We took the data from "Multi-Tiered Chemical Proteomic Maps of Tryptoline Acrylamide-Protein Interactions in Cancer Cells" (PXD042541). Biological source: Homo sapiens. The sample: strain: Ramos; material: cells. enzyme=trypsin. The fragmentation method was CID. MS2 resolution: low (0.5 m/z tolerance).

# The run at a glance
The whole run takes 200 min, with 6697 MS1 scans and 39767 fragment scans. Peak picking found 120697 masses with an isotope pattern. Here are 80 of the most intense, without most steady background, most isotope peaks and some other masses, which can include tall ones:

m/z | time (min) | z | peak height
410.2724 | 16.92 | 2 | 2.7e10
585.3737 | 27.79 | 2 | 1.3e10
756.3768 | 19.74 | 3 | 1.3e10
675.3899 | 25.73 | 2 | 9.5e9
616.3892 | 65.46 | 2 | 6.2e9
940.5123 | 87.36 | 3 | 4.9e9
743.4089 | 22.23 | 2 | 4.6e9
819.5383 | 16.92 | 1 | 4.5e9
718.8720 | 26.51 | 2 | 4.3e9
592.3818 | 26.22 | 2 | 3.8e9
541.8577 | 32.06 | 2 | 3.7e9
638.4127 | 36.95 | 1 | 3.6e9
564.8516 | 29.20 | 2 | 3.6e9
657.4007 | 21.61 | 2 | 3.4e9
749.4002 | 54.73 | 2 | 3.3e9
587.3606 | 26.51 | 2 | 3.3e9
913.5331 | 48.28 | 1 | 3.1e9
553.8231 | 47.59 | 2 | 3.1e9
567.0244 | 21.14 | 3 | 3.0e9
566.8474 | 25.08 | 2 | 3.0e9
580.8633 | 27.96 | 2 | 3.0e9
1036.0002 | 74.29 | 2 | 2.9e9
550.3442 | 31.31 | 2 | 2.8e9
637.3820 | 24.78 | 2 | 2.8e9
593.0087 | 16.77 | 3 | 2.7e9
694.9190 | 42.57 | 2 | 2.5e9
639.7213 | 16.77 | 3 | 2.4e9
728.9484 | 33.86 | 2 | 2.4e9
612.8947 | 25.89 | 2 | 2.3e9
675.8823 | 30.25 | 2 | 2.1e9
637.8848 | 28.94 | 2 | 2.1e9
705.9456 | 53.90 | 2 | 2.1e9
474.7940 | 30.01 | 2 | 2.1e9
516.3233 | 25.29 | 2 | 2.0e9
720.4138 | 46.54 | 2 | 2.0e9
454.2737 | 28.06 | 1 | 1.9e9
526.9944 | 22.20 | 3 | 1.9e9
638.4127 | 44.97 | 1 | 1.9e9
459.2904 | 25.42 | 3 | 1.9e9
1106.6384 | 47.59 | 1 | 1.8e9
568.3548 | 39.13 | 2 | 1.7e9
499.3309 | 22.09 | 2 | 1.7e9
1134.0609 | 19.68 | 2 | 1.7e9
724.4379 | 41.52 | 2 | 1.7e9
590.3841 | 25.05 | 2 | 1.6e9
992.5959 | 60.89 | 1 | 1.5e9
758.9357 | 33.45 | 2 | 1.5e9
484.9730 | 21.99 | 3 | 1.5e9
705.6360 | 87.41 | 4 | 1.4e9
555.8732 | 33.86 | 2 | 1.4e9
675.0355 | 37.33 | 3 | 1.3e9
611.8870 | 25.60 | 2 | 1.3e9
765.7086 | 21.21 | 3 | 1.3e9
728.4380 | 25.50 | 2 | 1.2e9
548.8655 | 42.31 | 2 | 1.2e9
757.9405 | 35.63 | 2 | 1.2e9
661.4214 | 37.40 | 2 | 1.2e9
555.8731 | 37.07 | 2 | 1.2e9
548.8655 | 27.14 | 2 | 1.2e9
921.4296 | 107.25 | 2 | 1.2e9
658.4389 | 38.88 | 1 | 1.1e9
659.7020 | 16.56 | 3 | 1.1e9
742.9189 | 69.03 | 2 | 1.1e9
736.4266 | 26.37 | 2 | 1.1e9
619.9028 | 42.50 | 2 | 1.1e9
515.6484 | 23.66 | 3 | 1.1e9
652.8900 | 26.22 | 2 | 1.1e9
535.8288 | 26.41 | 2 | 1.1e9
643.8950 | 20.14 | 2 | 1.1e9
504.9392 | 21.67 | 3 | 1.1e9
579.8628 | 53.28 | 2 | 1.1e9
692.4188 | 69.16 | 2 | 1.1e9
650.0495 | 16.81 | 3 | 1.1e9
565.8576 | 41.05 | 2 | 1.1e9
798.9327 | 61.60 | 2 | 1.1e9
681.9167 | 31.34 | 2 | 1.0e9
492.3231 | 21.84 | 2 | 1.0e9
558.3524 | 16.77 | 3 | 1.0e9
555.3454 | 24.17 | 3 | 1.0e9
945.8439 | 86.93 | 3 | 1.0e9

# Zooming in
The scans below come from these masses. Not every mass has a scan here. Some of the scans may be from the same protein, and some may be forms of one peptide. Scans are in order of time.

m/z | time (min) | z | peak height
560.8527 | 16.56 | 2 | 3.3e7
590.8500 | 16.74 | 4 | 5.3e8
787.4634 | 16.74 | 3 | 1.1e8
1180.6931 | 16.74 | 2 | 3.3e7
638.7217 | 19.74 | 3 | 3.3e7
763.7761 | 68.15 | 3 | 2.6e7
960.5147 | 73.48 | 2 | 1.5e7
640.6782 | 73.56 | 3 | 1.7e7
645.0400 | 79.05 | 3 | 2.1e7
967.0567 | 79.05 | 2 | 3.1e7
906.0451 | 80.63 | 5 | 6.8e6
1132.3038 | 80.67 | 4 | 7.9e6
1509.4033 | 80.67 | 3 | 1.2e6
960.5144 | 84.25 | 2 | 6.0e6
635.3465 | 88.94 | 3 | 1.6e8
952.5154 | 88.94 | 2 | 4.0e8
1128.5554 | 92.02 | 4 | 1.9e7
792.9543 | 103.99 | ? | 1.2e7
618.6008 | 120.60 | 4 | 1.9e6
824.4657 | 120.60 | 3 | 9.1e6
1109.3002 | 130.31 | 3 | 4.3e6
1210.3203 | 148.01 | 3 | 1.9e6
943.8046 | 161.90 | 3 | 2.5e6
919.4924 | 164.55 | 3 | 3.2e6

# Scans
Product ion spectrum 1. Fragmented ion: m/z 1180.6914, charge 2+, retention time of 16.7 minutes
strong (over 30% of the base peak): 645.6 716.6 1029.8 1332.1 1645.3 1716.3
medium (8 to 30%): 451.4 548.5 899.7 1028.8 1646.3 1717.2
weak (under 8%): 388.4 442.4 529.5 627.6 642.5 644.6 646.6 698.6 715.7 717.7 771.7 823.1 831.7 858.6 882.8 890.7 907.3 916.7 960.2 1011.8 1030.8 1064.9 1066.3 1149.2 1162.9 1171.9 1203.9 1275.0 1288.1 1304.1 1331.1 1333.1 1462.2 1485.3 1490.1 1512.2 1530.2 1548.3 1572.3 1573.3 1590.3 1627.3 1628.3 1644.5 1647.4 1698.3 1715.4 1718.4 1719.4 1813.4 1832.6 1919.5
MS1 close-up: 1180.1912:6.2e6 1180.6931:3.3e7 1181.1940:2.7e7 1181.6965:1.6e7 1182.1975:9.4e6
Ion assignments: 442.4 (b(1)); 451.4 (y(1)); 529.5 (b(2)); 548.5 (y(2)); 627.6 (y(3)-H2O); 642.5 (b(3)); 645.6 (y(3)); 646.6 (y(3) 13C); 698.6 (y(4)-H2O); 716.6 (y(4)); 717.7 (y(4) 13C); 771.7 (b(4)); 831.7 (y(5)); 882.8 (b(5)-NH3); 899.7 (b(5)); 916.7 (y(11)++); 960.2 (y(12)++); 1011.8 (y(7)-H2O); 1029.8 (y(7)); 1030.8 (y(7) 13C); 1304.1 (a(6)); 1332.1 (b(6)); 1333.1 (b(6) 13C); 1462.2 (y(8)); 1530.2 (b(8)); 1590.3 (y(9)); 1627.3 (b(9)-H2O); 1628.3 (b(9)-H2O 13C); 1645.3 (b(9)); 1646.3 (b(9) 13C); 1698.3 (b(10)-H2O); 1716.3 (b(10)); 1717.2 (b(10) 13C); 1719.4 (y(10)); 1813.4 (b(11)); 1919.5 (y(12))
Leading candidate: (tmtpro)-HSLEQK(tmtpro)PTDAPPK(tmtpro) (prob. 99%)

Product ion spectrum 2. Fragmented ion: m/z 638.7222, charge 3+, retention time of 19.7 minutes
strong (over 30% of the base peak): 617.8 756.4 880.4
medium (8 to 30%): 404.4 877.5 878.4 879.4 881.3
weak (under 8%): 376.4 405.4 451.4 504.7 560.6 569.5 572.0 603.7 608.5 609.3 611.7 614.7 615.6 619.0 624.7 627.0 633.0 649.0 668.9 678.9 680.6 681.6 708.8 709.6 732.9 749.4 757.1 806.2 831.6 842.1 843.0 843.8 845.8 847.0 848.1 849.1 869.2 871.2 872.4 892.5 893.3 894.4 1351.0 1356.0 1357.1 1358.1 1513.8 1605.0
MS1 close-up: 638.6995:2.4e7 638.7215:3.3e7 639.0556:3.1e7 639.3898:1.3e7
Ion assignments: 376.4 (a(1)); 404.4 (b(1)); 405.4 (b(1) 13C); 451.4 (y(1)); 504.7 (y(8)+++); 614.7 (y(5)++); 617.8 (b(6)++); 633.0 (precursor-H2O+++); 680.6 (y(3)); 681.6 (y(3) 13C); 732.9 (b(8)++); 756.4 (y(8)++)
Leading candidate: (tmtpro)-VPGEK(tmtpro)DTQK(tmtpro) (prob. 95%)

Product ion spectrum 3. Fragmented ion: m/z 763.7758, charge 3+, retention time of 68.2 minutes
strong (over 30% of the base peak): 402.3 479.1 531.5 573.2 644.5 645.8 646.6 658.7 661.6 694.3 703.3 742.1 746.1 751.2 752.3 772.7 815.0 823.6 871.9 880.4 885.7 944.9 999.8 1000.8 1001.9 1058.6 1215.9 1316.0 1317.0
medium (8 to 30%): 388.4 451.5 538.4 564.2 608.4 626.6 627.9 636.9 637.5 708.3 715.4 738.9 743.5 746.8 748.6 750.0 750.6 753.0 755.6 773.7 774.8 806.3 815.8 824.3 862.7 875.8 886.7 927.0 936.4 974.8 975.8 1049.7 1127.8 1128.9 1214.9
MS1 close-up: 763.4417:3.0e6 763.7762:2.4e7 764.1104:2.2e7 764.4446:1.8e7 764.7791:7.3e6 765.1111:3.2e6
Ion assignments: 402.3 (y(3)); 531.5 (y(4)); 538.4 (b(7)++); 626.6 (y(5)-H2O); 644.5 (y(5)); 658.7 (y(11)++); 661.6 (b(3)); 703.3 (b(10)++); 708.3 (y(12)++); 755.6 (y(6)-NH3); 772.7 (y(6)); 773.7 (y(6) 13C); 806.3 (y(14)-H2O++); 823.6 (b(12)++); 875.8 (b(5)); 880.4 (b(13)++); 885.7 (y(7)); 886.7 (y(7) 13C); 944.9 (b(14)++); 974.8 (b(6)); 975.8 (b(6) 13C); 999.8 (y(8)); 1000.8 (y(8) 13C); 1127.8 (y(9)); 1128.9 (y(9) 13C); 1214.9 (y(10)); 1316.0 (y(11)); 1317.0 (y(11) 13C)
Leading candidate: LDK(tmtpro)LTVTSQNLQLENLR (prob. 99%)

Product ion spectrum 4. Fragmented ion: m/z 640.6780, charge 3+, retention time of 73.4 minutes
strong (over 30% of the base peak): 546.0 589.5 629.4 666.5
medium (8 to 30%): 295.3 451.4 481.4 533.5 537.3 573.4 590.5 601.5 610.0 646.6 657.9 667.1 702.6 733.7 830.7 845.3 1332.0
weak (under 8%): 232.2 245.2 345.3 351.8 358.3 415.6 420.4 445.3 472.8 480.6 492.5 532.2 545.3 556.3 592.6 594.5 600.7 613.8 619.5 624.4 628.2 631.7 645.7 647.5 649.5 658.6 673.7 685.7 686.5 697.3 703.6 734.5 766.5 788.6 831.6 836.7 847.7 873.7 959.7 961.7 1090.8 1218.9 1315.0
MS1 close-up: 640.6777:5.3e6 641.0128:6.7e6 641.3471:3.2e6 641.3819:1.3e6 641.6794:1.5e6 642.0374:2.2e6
Ion assignments: 232.2 (y(2)); 295.3 (y(5)++); 345.3 (y(3)); 351.8 (y(6)++); 420.4 (b(1)); 480.6 (y(8)++); 481.4 (b(6)++); 492.5 (y(4)); 533.5 (b(2)); 546.0 (b(7)++); 589.5 (y(5)); 590.5 (y(5) 13C); 594.5 (y(10)++); 610.0 (b(8)++); 646.6 (b(3)); 647.5 (b(3) 13C); 666.5 (b(9)++); 702.6 (y(6)); 703.6 (y(6) 13C); 733.7 (b(4)); 734.5 (b(4) 13C); 788.6 (b(11)++); 830.7 (y(7)); 831.6 (y(7) 13C); 845.3 (b(12)++); 847.7 (b(5)); 873.7 (b(13)++); 959.7 (y(8)); 961.7 (b(6)); 1090.8 (b(7)); 1332.0 (b(9))
Leading candidate: (tmtpro)-DLISNNEQLPM(ox)LGR (prob. 99%)

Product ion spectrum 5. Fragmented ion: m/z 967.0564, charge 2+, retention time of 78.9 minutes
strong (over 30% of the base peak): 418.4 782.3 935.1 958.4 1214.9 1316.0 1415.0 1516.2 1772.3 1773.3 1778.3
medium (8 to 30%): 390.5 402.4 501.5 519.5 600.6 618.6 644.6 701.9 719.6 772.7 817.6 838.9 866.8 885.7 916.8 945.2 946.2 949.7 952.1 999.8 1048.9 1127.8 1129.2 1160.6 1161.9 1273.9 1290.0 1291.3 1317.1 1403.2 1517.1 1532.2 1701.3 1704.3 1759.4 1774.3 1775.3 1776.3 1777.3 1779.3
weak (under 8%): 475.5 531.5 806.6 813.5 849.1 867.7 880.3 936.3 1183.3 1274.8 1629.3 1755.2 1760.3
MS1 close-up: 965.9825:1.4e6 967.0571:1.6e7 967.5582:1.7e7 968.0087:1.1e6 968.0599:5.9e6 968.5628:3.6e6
Compared with scan 3, this peptide measures about 356.21 Da lighter. The peaks in common include scan 3's y(4), y(5), y(6), y(7), y(8), y(9), y(10) and y(11). Moved by the same mass: scan 3's b(5) to 519.5 (b(2) here), b(6) to 618.6 (b(3) here).
Ion assignments: 390.5 (a(1)); 402.4 (y(3)); 418.4 (b(1)); 501.5 (b(2)-H2O); 519.5 (b(2)); 531.5 (y(4)); 600.6 (b(3)-H2O); 618.6 (b(3)); 644.6 (y(5)); 719.6 (b(4)); 772.7 (y(6)); 806.6 (b(5)); 885.7 (y(7)); 916.8 (b(6)-H2O); 958.4 (precursor-H2O++); 999.8 (y(8)); 1048.9 (b(7)); 1127.8 (y(9)); 1161.9 (b(8)); 1214.9 (y(10)); 1290.0 (b(9)); 1316.0 (y(11)); 1317.1 (y(11) 13C); 1403.2 (b(10)); 1415.0 (y(12)); 1516.2 (y(13)); 1517.1 (y(13) 13C); 1532.2 (b(11)); 1629.3 (b(12)-NH3)
Leading candidate: (tmtpro)-LTVTSQNLQLENLR (prob. 99%)

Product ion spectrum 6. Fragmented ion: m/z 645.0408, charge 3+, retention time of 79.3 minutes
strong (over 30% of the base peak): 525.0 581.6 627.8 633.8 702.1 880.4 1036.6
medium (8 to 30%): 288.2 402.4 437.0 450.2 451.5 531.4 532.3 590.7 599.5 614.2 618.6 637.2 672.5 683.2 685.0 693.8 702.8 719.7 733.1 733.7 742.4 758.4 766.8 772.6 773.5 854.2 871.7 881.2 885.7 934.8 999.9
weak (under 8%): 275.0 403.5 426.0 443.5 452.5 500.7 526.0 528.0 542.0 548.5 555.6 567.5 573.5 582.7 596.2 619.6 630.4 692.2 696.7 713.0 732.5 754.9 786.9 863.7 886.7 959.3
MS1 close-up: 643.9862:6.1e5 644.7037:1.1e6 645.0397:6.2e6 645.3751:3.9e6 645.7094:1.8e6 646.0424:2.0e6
Same neutral mass as scan 5, in a different charge state and at about the same time. Shared peaks include that scan's b(3), b(4), y(3), y(4), y(6) and y(7).
Ion assignments: 288.2 (y(2)); 402.4 (y(3)); 403.5 (y(3) 13C); 443.5 (y(7)++); 525.0 (b(7)++); 531.4 (y(4)); 581.6 (b(8)++); 618.6 (b(3)); 619.6 (b(3) 13C); 702.1 (b(10)++); 719.7 (b(4)); 758.4 (y(13)++); 766.8 (b(11)++); 772.6 (y(6)); 773.5 (y(6) 13C); 880.4 (b(13)++); 885.7 (y(7)); 886.7 (y(7) 13C); 934.8 (b(6))
Leading candidate: (tmtpro)-LTVTSQNLQLENLR (prob. 99%)

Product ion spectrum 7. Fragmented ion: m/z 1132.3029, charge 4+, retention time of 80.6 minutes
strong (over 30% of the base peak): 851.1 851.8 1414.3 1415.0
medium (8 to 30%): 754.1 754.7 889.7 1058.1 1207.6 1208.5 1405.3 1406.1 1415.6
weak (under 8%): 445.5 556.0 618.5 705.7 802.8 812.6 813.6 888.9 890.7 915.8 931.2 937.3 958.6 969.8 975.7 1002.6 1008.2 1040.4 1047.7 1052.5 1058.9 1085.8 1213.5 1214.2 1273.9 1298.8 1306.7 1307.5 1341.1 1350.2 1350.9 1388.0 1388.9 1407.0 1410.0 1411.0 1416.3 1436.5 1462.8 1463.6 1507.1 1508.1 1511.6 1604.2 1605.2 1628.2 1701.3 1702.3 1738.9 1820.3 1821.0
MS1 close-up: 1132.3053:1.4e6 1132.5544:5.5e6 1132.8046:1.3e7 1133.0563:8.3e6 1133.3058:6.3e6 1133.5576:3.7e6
Ion assignments: 445.5 (y(5)++); 705.7 (y(9)++); 754.1 (y(10)++); 802.8 (y(11)++); 851.1 (y(12)++); 889.7 (y(5)); 890.7 (y(5) 13C); 958.6 (y(14)++); 1604.2 (y(11)); 1605.2 (y(11) 13C)
Leading candidate: (tmtpro)-AAEAAASAYYNPGNPHNVYM(ox)PTSQPPPPPYYPPEDK(tmtpro) (prob. 90%)

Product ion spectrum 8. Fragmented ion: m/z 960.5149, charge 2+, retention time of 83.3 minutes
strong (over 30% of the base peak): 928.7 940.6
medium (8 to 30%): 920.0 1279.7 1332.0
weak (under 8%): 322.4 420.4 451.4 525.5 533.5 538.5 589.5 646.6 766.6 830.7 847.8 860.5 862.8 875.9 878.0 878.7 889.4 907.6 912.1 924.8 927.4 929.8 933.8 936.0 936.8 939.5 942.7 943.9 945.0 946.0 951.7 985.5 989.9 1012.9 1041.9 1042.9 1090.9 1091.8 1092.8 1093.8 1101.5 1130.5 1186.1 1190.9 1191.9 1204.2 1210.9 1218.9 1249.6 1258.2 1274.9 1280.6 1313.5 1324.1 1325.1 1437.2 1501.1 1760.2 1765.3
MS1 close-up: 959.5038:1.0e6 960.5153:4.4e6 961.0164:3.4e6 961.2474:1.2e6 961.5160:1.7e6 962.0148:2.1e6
The same neutral mass as scan 4, in a different charge state, but 10 min later. Recurring here: scan 4's b(1), b(2), b(3), b(7), b(9) and y(5).
Ion assignments: 420.4 (b(1)); 533.5 (b(2)); 589.5 (y(5)); 646.6 (b(3)); 942.7 (y(8)-NH3); 951.7 (precursor-H2O++); 1090.9 (b(7)); 1190.9 (a(8)); 1218.9 (b(8)); 1274.9 (y(11)); 1332.0 (b(9)); 1501.1 (y(13))
Leading candidate: (tmtpro)-DLISNNEQLPM(ox)LGR (prob. 90%)

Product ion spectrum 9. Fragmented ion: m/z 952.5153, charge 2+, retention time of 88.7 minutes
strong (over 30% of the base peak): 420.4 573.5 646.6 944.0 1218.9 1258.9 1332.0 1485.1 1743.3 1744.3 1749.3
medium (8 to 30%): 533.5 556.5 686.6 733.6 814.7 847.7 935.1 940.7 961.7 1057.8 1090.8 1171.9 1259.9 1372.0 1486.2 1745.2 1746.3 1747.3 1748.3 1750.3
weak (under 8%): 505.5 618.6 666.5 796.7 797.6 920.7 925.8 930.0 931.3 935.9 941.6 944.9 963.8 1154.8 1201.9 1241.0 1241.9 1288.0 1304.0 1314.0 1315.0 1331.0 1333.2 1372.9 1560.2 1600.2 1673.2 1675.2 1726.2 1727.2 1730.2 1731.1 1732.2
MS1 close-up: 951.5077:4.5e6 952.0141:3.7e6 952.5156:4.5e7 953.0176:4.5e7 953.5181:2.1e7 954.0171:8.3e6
Relative to scan 4, the neutral mass is about 16.00 Da lighter. Shared peaks include that scan's b(1), b(2), b(3), b(4), b(5), b(6), b(7) and b(9). Moved by the same mass: that scan's y(5) to 573.5, y(6) to 686.6, y(7) to 814.7.
Ion assignments: 420.4 (b(1)); 505.5 (a(2)); 533.5 (b(2)); 556.5 (y(5)-NH3); 573.5 (y(5)); 618.6 (a(3)); 646.6 (b(3)); 686.6 (y(6)); 733.6 (b(4)); 796.7 (y(7)-H2O); 797.6 (y(7)-NH3); 814.7 (y(7)); 847.7 (b(5)); 925.8 (y(8)-H2O); 944.0 (precursor-H2O++); 961.7 (b(6)); 1057.8 (y(9)); 1090.8 (b(7)); 1154.8 (y(10)-NH3); 1171.9 (y(10)); 1201.9 (b(8)-NH3); 1218.9 (b(8)); 1241.0 (y(11)-H2O); 1241.9 (y(11)-NH3); 1258.9 (y(11)); 1259.9 (y(11) 13C); 1304.0 (a(9)); 1314.0 (b(9)-H2O); 1315.0 (b(9)-NH3); 1332.0 (b(9)); 1333.2 (b(9) 13C); 1372.0 (y(12)); 1372.9 (y(12) 13C); 1485.1 (y(13)); 1486.2 (y(13) 13C); 1560.2 (b(11)); 1673.2 (b(12)); 1730.2 (b(13)); 1731.1 (b(13) 13C)
Leading candidate: (tmtpro)-DLISNNEQLPMLGR (prob. 99%)

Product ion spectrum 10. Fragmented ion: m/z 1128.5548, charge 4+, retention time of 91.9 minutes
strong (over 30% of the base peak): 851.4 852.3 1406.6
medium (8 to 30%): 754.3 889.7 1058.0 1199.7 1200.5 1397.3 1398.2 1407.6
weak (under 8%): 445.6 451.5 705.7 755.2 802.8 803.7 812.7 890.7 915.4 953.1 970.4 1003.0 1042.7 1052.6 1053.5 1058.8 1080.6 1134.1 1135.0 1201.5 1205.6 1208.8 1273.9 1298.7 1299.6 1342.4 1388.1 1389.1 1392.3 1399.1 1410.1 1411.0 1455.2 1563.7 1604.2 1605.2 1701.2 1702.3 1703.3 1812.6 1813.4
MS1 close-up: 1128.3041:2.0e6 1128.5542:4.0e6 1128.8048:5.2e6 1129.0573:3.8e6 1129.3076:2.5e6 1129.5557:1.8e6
Ion assignments: 445.6 (y(5)++); 705.7 (y(9)++); 754.3 (y(10)++); 802.8 (y(11)++); 851.4 (y(12)++); 889.7 (y(5)); 890.7 (y(5) 13C); 1042.7 (y(25)+++); 1058.0 (y(16)++); 1134.1 (b(19)++); 1199.7 (b(20)++); 1342.4 (b(23)++); 1388.1 (b(11)); 1389.1 (b(11) 13C); 1397.3 (b(24)-H2O++); 1406.6 (b(24)++); 1455.2 (b(25)++)
Leading candidate: (tmtpro)-AAEAAASAYYNPGNPHN(deam)VYMPTSQPPPPPYYPPEDK(tmtpro) (prob. 20%) or (tmtpro)-AAEAAASAYYNPGN(deam)PHNVYMPTSQPPPPPYYPPEDK(tmtpro) (prob. 20%) or (tmtpro)-AAEAAASAYYN(deam)PGNPHNVYMPTSQPPPPPYYPPEDK(tmtpro) (prob. 15%)
Positional isomers that this scan does not fully resolve.

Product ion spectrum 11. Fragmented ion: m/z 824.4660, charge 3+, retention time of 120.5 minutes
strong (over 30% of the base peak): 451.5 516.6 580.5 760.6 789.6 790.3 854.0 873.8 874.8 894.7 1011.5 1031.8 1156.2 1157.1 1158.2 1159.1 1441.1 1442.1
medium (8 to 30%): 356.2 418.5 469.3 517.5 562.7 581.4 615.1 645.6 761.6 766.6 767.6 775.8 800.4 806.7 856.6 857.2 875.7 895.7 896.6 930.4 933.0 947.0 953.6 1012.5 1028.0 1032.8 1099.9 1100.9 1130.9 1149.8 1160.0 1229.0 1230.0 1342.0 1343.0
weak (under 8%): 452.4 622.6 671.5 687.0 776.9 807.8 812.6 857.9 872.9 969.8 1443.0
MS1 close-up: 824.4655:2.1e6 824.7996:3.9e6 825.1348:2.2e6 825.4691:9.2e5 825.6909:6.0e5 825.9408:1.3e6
Ion assignments: 418.5 (b(1)); 451.5 (y(1)); 452.4 (y(1) 13C); 516.6 (y(6)++); 580.5 (y(2)); 581.4 (y(2) 13C); 615.1 (b(8)++); 622.6 (y(8)++); 645.6 (b(3)); 671.5 (b(9)++); 687.0 (y(9)++); 760.6 (b(4)); 761.6 (b(4) 13C); 766.6 (y(3)); 767.6 (y(3) 13C); 789.6 (b(11)++); 800.4 (y(11)++); 806.7 (y(4)-NH3); 856.6 (y(12)++); 873.8 (b(5)); 874.8 (b(5) 13C); 894.7 (y(5)); 895.7 (y(5) 13C); 947.0 (b(14)++); 1011.5 (b(15)++); 1028.0 (y(15)++); 1031.8 (y(6)); 1032.8 (y(6) 13C); 1099.9 (b(7)); 1130.9 (y(7)); 1229.0 (b(8)); 1230.0 (b(8) 13C); 1342.0 (b(9)); 1343.0 (b(9) 13C); 1441.1 (b(10)); 1442.1 (b(10) 13C)
Leading candidate: (tmtpro)-LVQDLPEELVHAGWEK(tmtpro) (prob. 99%)

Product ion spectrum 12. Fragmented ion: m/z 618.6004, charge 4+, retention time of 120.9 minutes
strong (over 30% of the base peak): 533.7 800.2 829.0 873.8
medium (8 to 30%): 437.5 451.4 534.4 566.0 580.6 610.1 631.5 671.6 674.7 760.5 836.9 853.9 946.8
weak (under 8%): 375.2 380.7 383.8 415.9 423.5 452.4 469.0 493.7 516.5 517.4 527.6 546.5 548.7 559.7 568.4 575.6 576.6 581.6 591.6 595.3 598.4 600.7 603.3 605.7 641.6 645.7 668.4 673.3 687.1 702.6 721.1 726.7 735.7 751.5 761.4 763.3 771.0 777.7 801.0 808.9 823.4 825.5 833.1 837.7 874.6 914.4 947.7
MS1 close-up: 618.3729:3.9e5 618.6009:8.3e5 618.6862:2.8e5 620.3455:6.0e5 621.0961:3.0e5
Same neutral mass as scan 11, at another charge and at about the same time. Shared peaks include that scan's b(4), b(5), b(9)++, b(14)++, y(1), y(2) and y(11)++.
Ion assignments: 437.5 (b(5)++); 451.4 (y(1)); 452.4 (y(1) 13C); 517.4 (b(2)); 533.7 (y(11)+++); 580.6 (y(2)); 581.6 (y(2) 13C); 610.1 (y(13)+++); 671.6 (b(9)++); 760.5 (b(4)); 761.4 (b(4) 13C); 800.2 (y(11)++); 853.9 (b(13)++); 873.8 (b(5)); 874.6 (b(5) 13C); 946.8 (b(14)++)
Leading candidate: (tmtpro)-LVQDLPEELVHAGWEK(tmtpro) (prob. 99%)

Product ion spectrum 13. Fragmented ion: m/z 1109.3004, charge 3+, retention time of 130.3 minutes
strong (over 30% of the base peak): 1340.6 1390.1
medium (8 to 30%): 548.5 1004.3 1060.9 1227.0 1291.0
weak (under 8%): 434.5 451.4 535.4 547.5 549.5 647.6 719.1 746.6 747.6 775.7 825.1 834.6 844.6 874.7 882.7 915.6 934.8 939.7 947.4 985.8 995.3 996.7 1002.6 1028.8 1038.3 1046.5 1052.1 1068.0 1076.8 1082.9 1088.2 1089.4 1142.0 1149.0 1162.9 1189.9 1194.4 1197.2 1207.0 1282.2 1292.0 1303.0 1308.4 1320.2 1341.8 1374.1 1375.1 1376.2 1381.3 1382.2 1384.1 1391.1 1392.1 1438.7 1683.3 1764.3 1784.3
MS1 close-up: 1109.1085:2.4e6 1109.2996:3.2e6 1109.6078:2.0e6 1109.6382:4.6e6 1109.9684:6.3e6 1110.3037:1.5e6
Ion assignments: 434.5 (y(1)-NH3); 451.4 (y(1)); 548.5 (y(2)); 549.5 (y(2) 13C); 647.6 (y(3)); 719.1 (b(7)++); 746.6 (y(4)); 747.6 (y(4) 13C); 775.7 (b(8)++); 825.1 (b(9)++); 874.7 (y(5)); 882.7 (b(10)++); 939.7 (b(11)++); 1002.6 (y(6)); 1004.3 (b(12)++); 1060.9 (b(13)++); 1089.4 (b(14)++); 1207.0 (y(8)); 1227.0 (b(16)++); 1291.0 (b(17)++); 1340.6 (b(18)++); 1390.1 (b(19)++)
Leading candidate: (tmtpro)-K(tmtpro)VEDVQELVDNELGFQQVVPK(tmtpro) (prob. 99%)

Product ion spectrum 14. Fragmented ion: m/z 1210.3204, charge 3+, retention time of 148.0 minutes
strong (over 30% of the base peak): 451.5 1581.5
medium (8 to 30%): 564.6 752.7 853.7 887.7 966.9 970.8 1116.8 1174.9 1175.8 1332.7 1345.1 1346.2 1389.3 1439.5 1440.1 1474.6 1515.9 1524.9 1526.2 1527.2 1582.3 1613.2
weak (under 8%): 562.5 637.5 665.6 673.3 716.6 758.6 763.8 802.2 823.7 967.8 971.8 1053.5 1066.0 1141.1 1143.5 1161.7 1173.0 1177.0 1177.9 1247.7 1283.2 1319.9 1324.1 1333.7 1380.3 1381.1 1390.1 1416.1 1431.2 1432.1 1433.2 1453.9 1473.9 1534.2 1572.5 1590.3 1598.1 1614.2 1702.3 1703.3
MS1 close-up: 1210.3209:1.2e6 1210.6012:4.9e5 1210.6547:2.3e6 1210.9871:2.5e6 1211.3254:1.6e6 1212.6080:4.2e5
Ion assignments: 451.5 (y(1)); 562.5 (b(2)); 564.6 (y(2)); 665.6 (y(3)); 752.7 (y(4)); 758.6 (b(4)); 853.7 (y(5)); 887.7 (b(5)); 966.9 (y(6)); 967.8 (y(6) 13C); 1066.0 (y(7)); 1143.5 (y(19)++); 1174.9 (b(8)); 1175.8 (b(8) 13C); 1345.1 (b(10)); 1346.2 (b(10) 13C); 1439.5 (b(25)++); 1473.9 (b(26)-H2O++); 1526.2 (y(11) or y(27)-NH3++); 1613.2 (y(12)); 1614.2 (y(12) 13C)
Leading candidate: (tmtpro)-QEPVESSLGLSNGVSDLSPEYAVLTSTIK(tmtpro) (prob. 99%)

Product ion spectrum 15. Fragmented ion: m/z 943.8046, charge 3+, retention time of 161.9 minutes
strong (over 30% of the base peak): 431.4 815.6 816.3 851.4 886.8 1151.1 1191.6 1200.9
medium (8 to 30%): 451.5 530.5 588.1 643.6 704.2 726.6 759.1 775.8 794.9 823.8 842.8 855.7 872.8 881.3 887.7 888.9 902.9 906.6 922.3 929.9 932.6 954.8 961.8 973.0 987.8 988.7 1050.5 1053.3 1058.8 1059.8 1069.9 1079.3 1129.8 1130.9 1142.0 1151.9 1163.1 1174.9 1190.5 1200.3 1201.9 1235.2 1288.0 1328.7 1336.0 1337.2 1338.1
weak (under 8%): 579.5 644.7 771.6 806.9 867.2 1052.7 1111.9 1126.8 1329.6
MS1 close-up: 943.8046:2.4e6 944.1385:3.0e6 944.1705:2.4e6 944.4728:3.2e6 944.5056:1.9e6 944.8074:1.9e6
Ion assignments: no assignments
Leading candidate: no reliable match

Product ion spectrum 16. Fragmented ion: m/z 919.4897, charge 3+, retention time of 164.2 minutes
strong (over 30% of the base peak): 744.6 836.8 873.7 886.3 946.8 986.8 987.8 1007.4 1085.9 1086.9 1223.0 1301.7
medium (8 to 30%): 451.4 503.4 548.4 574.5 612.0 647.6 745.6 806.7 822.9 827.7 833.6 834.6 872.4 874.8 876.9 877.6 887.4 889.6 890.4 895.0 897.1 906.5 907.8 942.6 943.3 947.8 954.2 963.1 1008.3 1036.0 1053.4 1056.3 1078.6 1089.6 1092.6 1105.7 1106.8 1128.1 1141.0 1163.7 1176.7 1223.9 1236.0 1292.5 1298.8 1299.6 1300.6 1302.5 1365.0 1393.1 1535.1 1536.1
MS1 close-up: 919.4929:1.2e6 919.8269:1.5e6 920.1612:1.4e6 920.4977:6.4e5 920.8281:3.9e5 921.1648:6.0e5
Ion assignments: 503.4 (y(5)); 548.4 (b(3)); 574.5 (y(6)); 612.0 (y(12)++); 647.6 (b(4)); 744.6 (y(8)); 745.6 (y(8) 13C); 827.7 (b(13)-H2O++); 833.6 (b(6)); 834.6 (b(6) 13C); 836.8 (b(13)++); 873.7 (y(9)); 874.8 (y(9) 13C); 886.3 (b(14)++); 942.6 (b(15)++); 946.8 (b(7)); 947.8 (b(7) 13C); 986.8 (y(10)); 987.8 (y(10) 13C); 1007.4 (b(16)++); 1036.0 (b(17)++); 1085.9 (y(11)); 1086.9 (y(11) 13C); 1092.6 (b(18)++); 1106.8 (b(8)); 1141.0 (y(22)++); 1223.0 (y(12)); 1223.9 (y(12) 13C); 1365.0 (b(10)); 1393.1 (y(14)); 1535.1 (b(12)); 1536.1 (b(12) 13C)
Leading candidate: (tmtpro)-TAAVGEIC(cam)EEGLHVLEGLAASGLR (prob. 99%)

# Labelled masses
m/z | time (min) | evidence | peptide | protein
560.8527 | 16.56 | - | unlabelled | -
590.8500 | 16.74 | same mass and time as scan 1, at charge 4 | (tmtpro)-HSLEQK(tmtpro)PTDAPPK(tmtpro) | CD74
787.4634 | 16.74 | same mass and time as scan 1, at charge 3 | (tmtpro)-HSLEQK(tmtpro)PTDAPPK(tmtpro) | CD74
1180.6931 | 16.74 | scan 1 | (tmtpro)-HSLEQK(tmtpro)PTDAPPK(tmtpro) | CD74
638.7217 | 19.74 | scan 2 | (tmtpro)-VPGEK(tmtpro)DTQK(tmtpro) | TRMT1
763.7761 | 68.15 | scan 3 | LDK(tmtpro)LTVTSQNLQLENLR | CD74
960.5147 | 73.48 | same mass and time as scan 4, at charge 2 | (tmtpro)-DLISNNEQLPM(ox)LGR | CD74
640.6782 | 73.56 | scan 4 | (tmtpro)-DLISNNEQLPM(ox)LGR | CD74
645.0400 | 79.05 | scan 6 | (tmtpro)-LTVTSQNLQLENLR | CD74
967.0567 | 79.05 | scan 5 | (tmtpro)-LTVTSQNLQLENLR | CD74
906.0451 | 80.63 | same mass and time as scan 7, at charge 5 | (tmtpro)-AAEAAASAYYNPGNPHNVYM(ox)PTSQPPPPPYYPPEDK(tmtpro) | WBP2
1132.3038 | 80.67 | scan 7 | (tmtpro)-AAEAAASAYYNPGNPHNVYM(ox)PTSQPPPPPYYPPEDK(tmtpro) | WBP2
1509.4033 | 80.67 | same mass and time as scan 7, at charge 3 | (tmtpro)-AAEAAASAYYNPGNPHNVYM(ox)PTSQPPPPPYYPPEDK(tmtpro) | WBP2
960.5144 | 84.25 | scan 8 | (tmtpro)-DLISNNEQLPM(ox)LGR | CD74
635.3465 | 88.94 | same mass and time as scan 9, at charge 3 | (tmtpro)-DLISNNEQLPMLGR | CD74
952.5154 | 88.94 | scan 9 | (tmtpro)-DLISNNEQLPMLGR | CD74
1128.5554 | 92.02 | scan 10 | (tmtpro)-AAEAAASAYYNPGNPHN(deam)VYMPTSQPPPPPYYPPEDK(tmtpro) (only a guess) | WBP2, if the peptide is right
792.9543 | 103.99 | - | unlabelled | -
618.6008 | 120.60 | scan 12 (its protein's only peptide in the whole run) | (tmtpro)-LVQDLPEELVHAGWEK(tmtpro) | PCIF1 (rests on one peptide)
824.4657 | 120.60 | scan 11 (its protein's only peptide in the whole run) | (tmtpro)-LVQDLPEELVHAGWEK(tmtpro) | PCIF1 (rests on one peptide)
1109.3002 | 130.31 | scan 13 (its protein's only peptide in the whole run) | (tmtpro)-K(tmtpro)VEDVQELVDNELGFQQVVPK(tmtpro) | ESCO2 (rests on one peptide)
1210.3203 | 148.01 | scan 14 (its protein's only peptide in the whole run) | (tmtpro)-QEPVESSLGLSNGVSDLSPEYAVLTSTIK(tmtpro) | IRF2 (rests on one peptide)
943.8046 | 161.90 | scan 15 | unlabelled | -
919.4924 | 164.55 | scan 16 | (tmtpro)-TAAVGEIC(cam)EEGLHVLEGLAASGLR | TRMT1

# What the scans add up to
- Scans 1, 3, 4, 5, 6, 8 and 9: 4 peptides of HLA class II histocompatibility antigen gamma chain (CD74, P04233). These scans cover residues 22-35, 78-94 and 196-208 of its 296 residues.
- Scans 2 and 16: 2 peptides of tRNA (guanine(26)-N(2))-dimethyltransferase (TRMT1, Q9NXH9). These scans cover residues 106-114 and 143-166 of its 659 residues.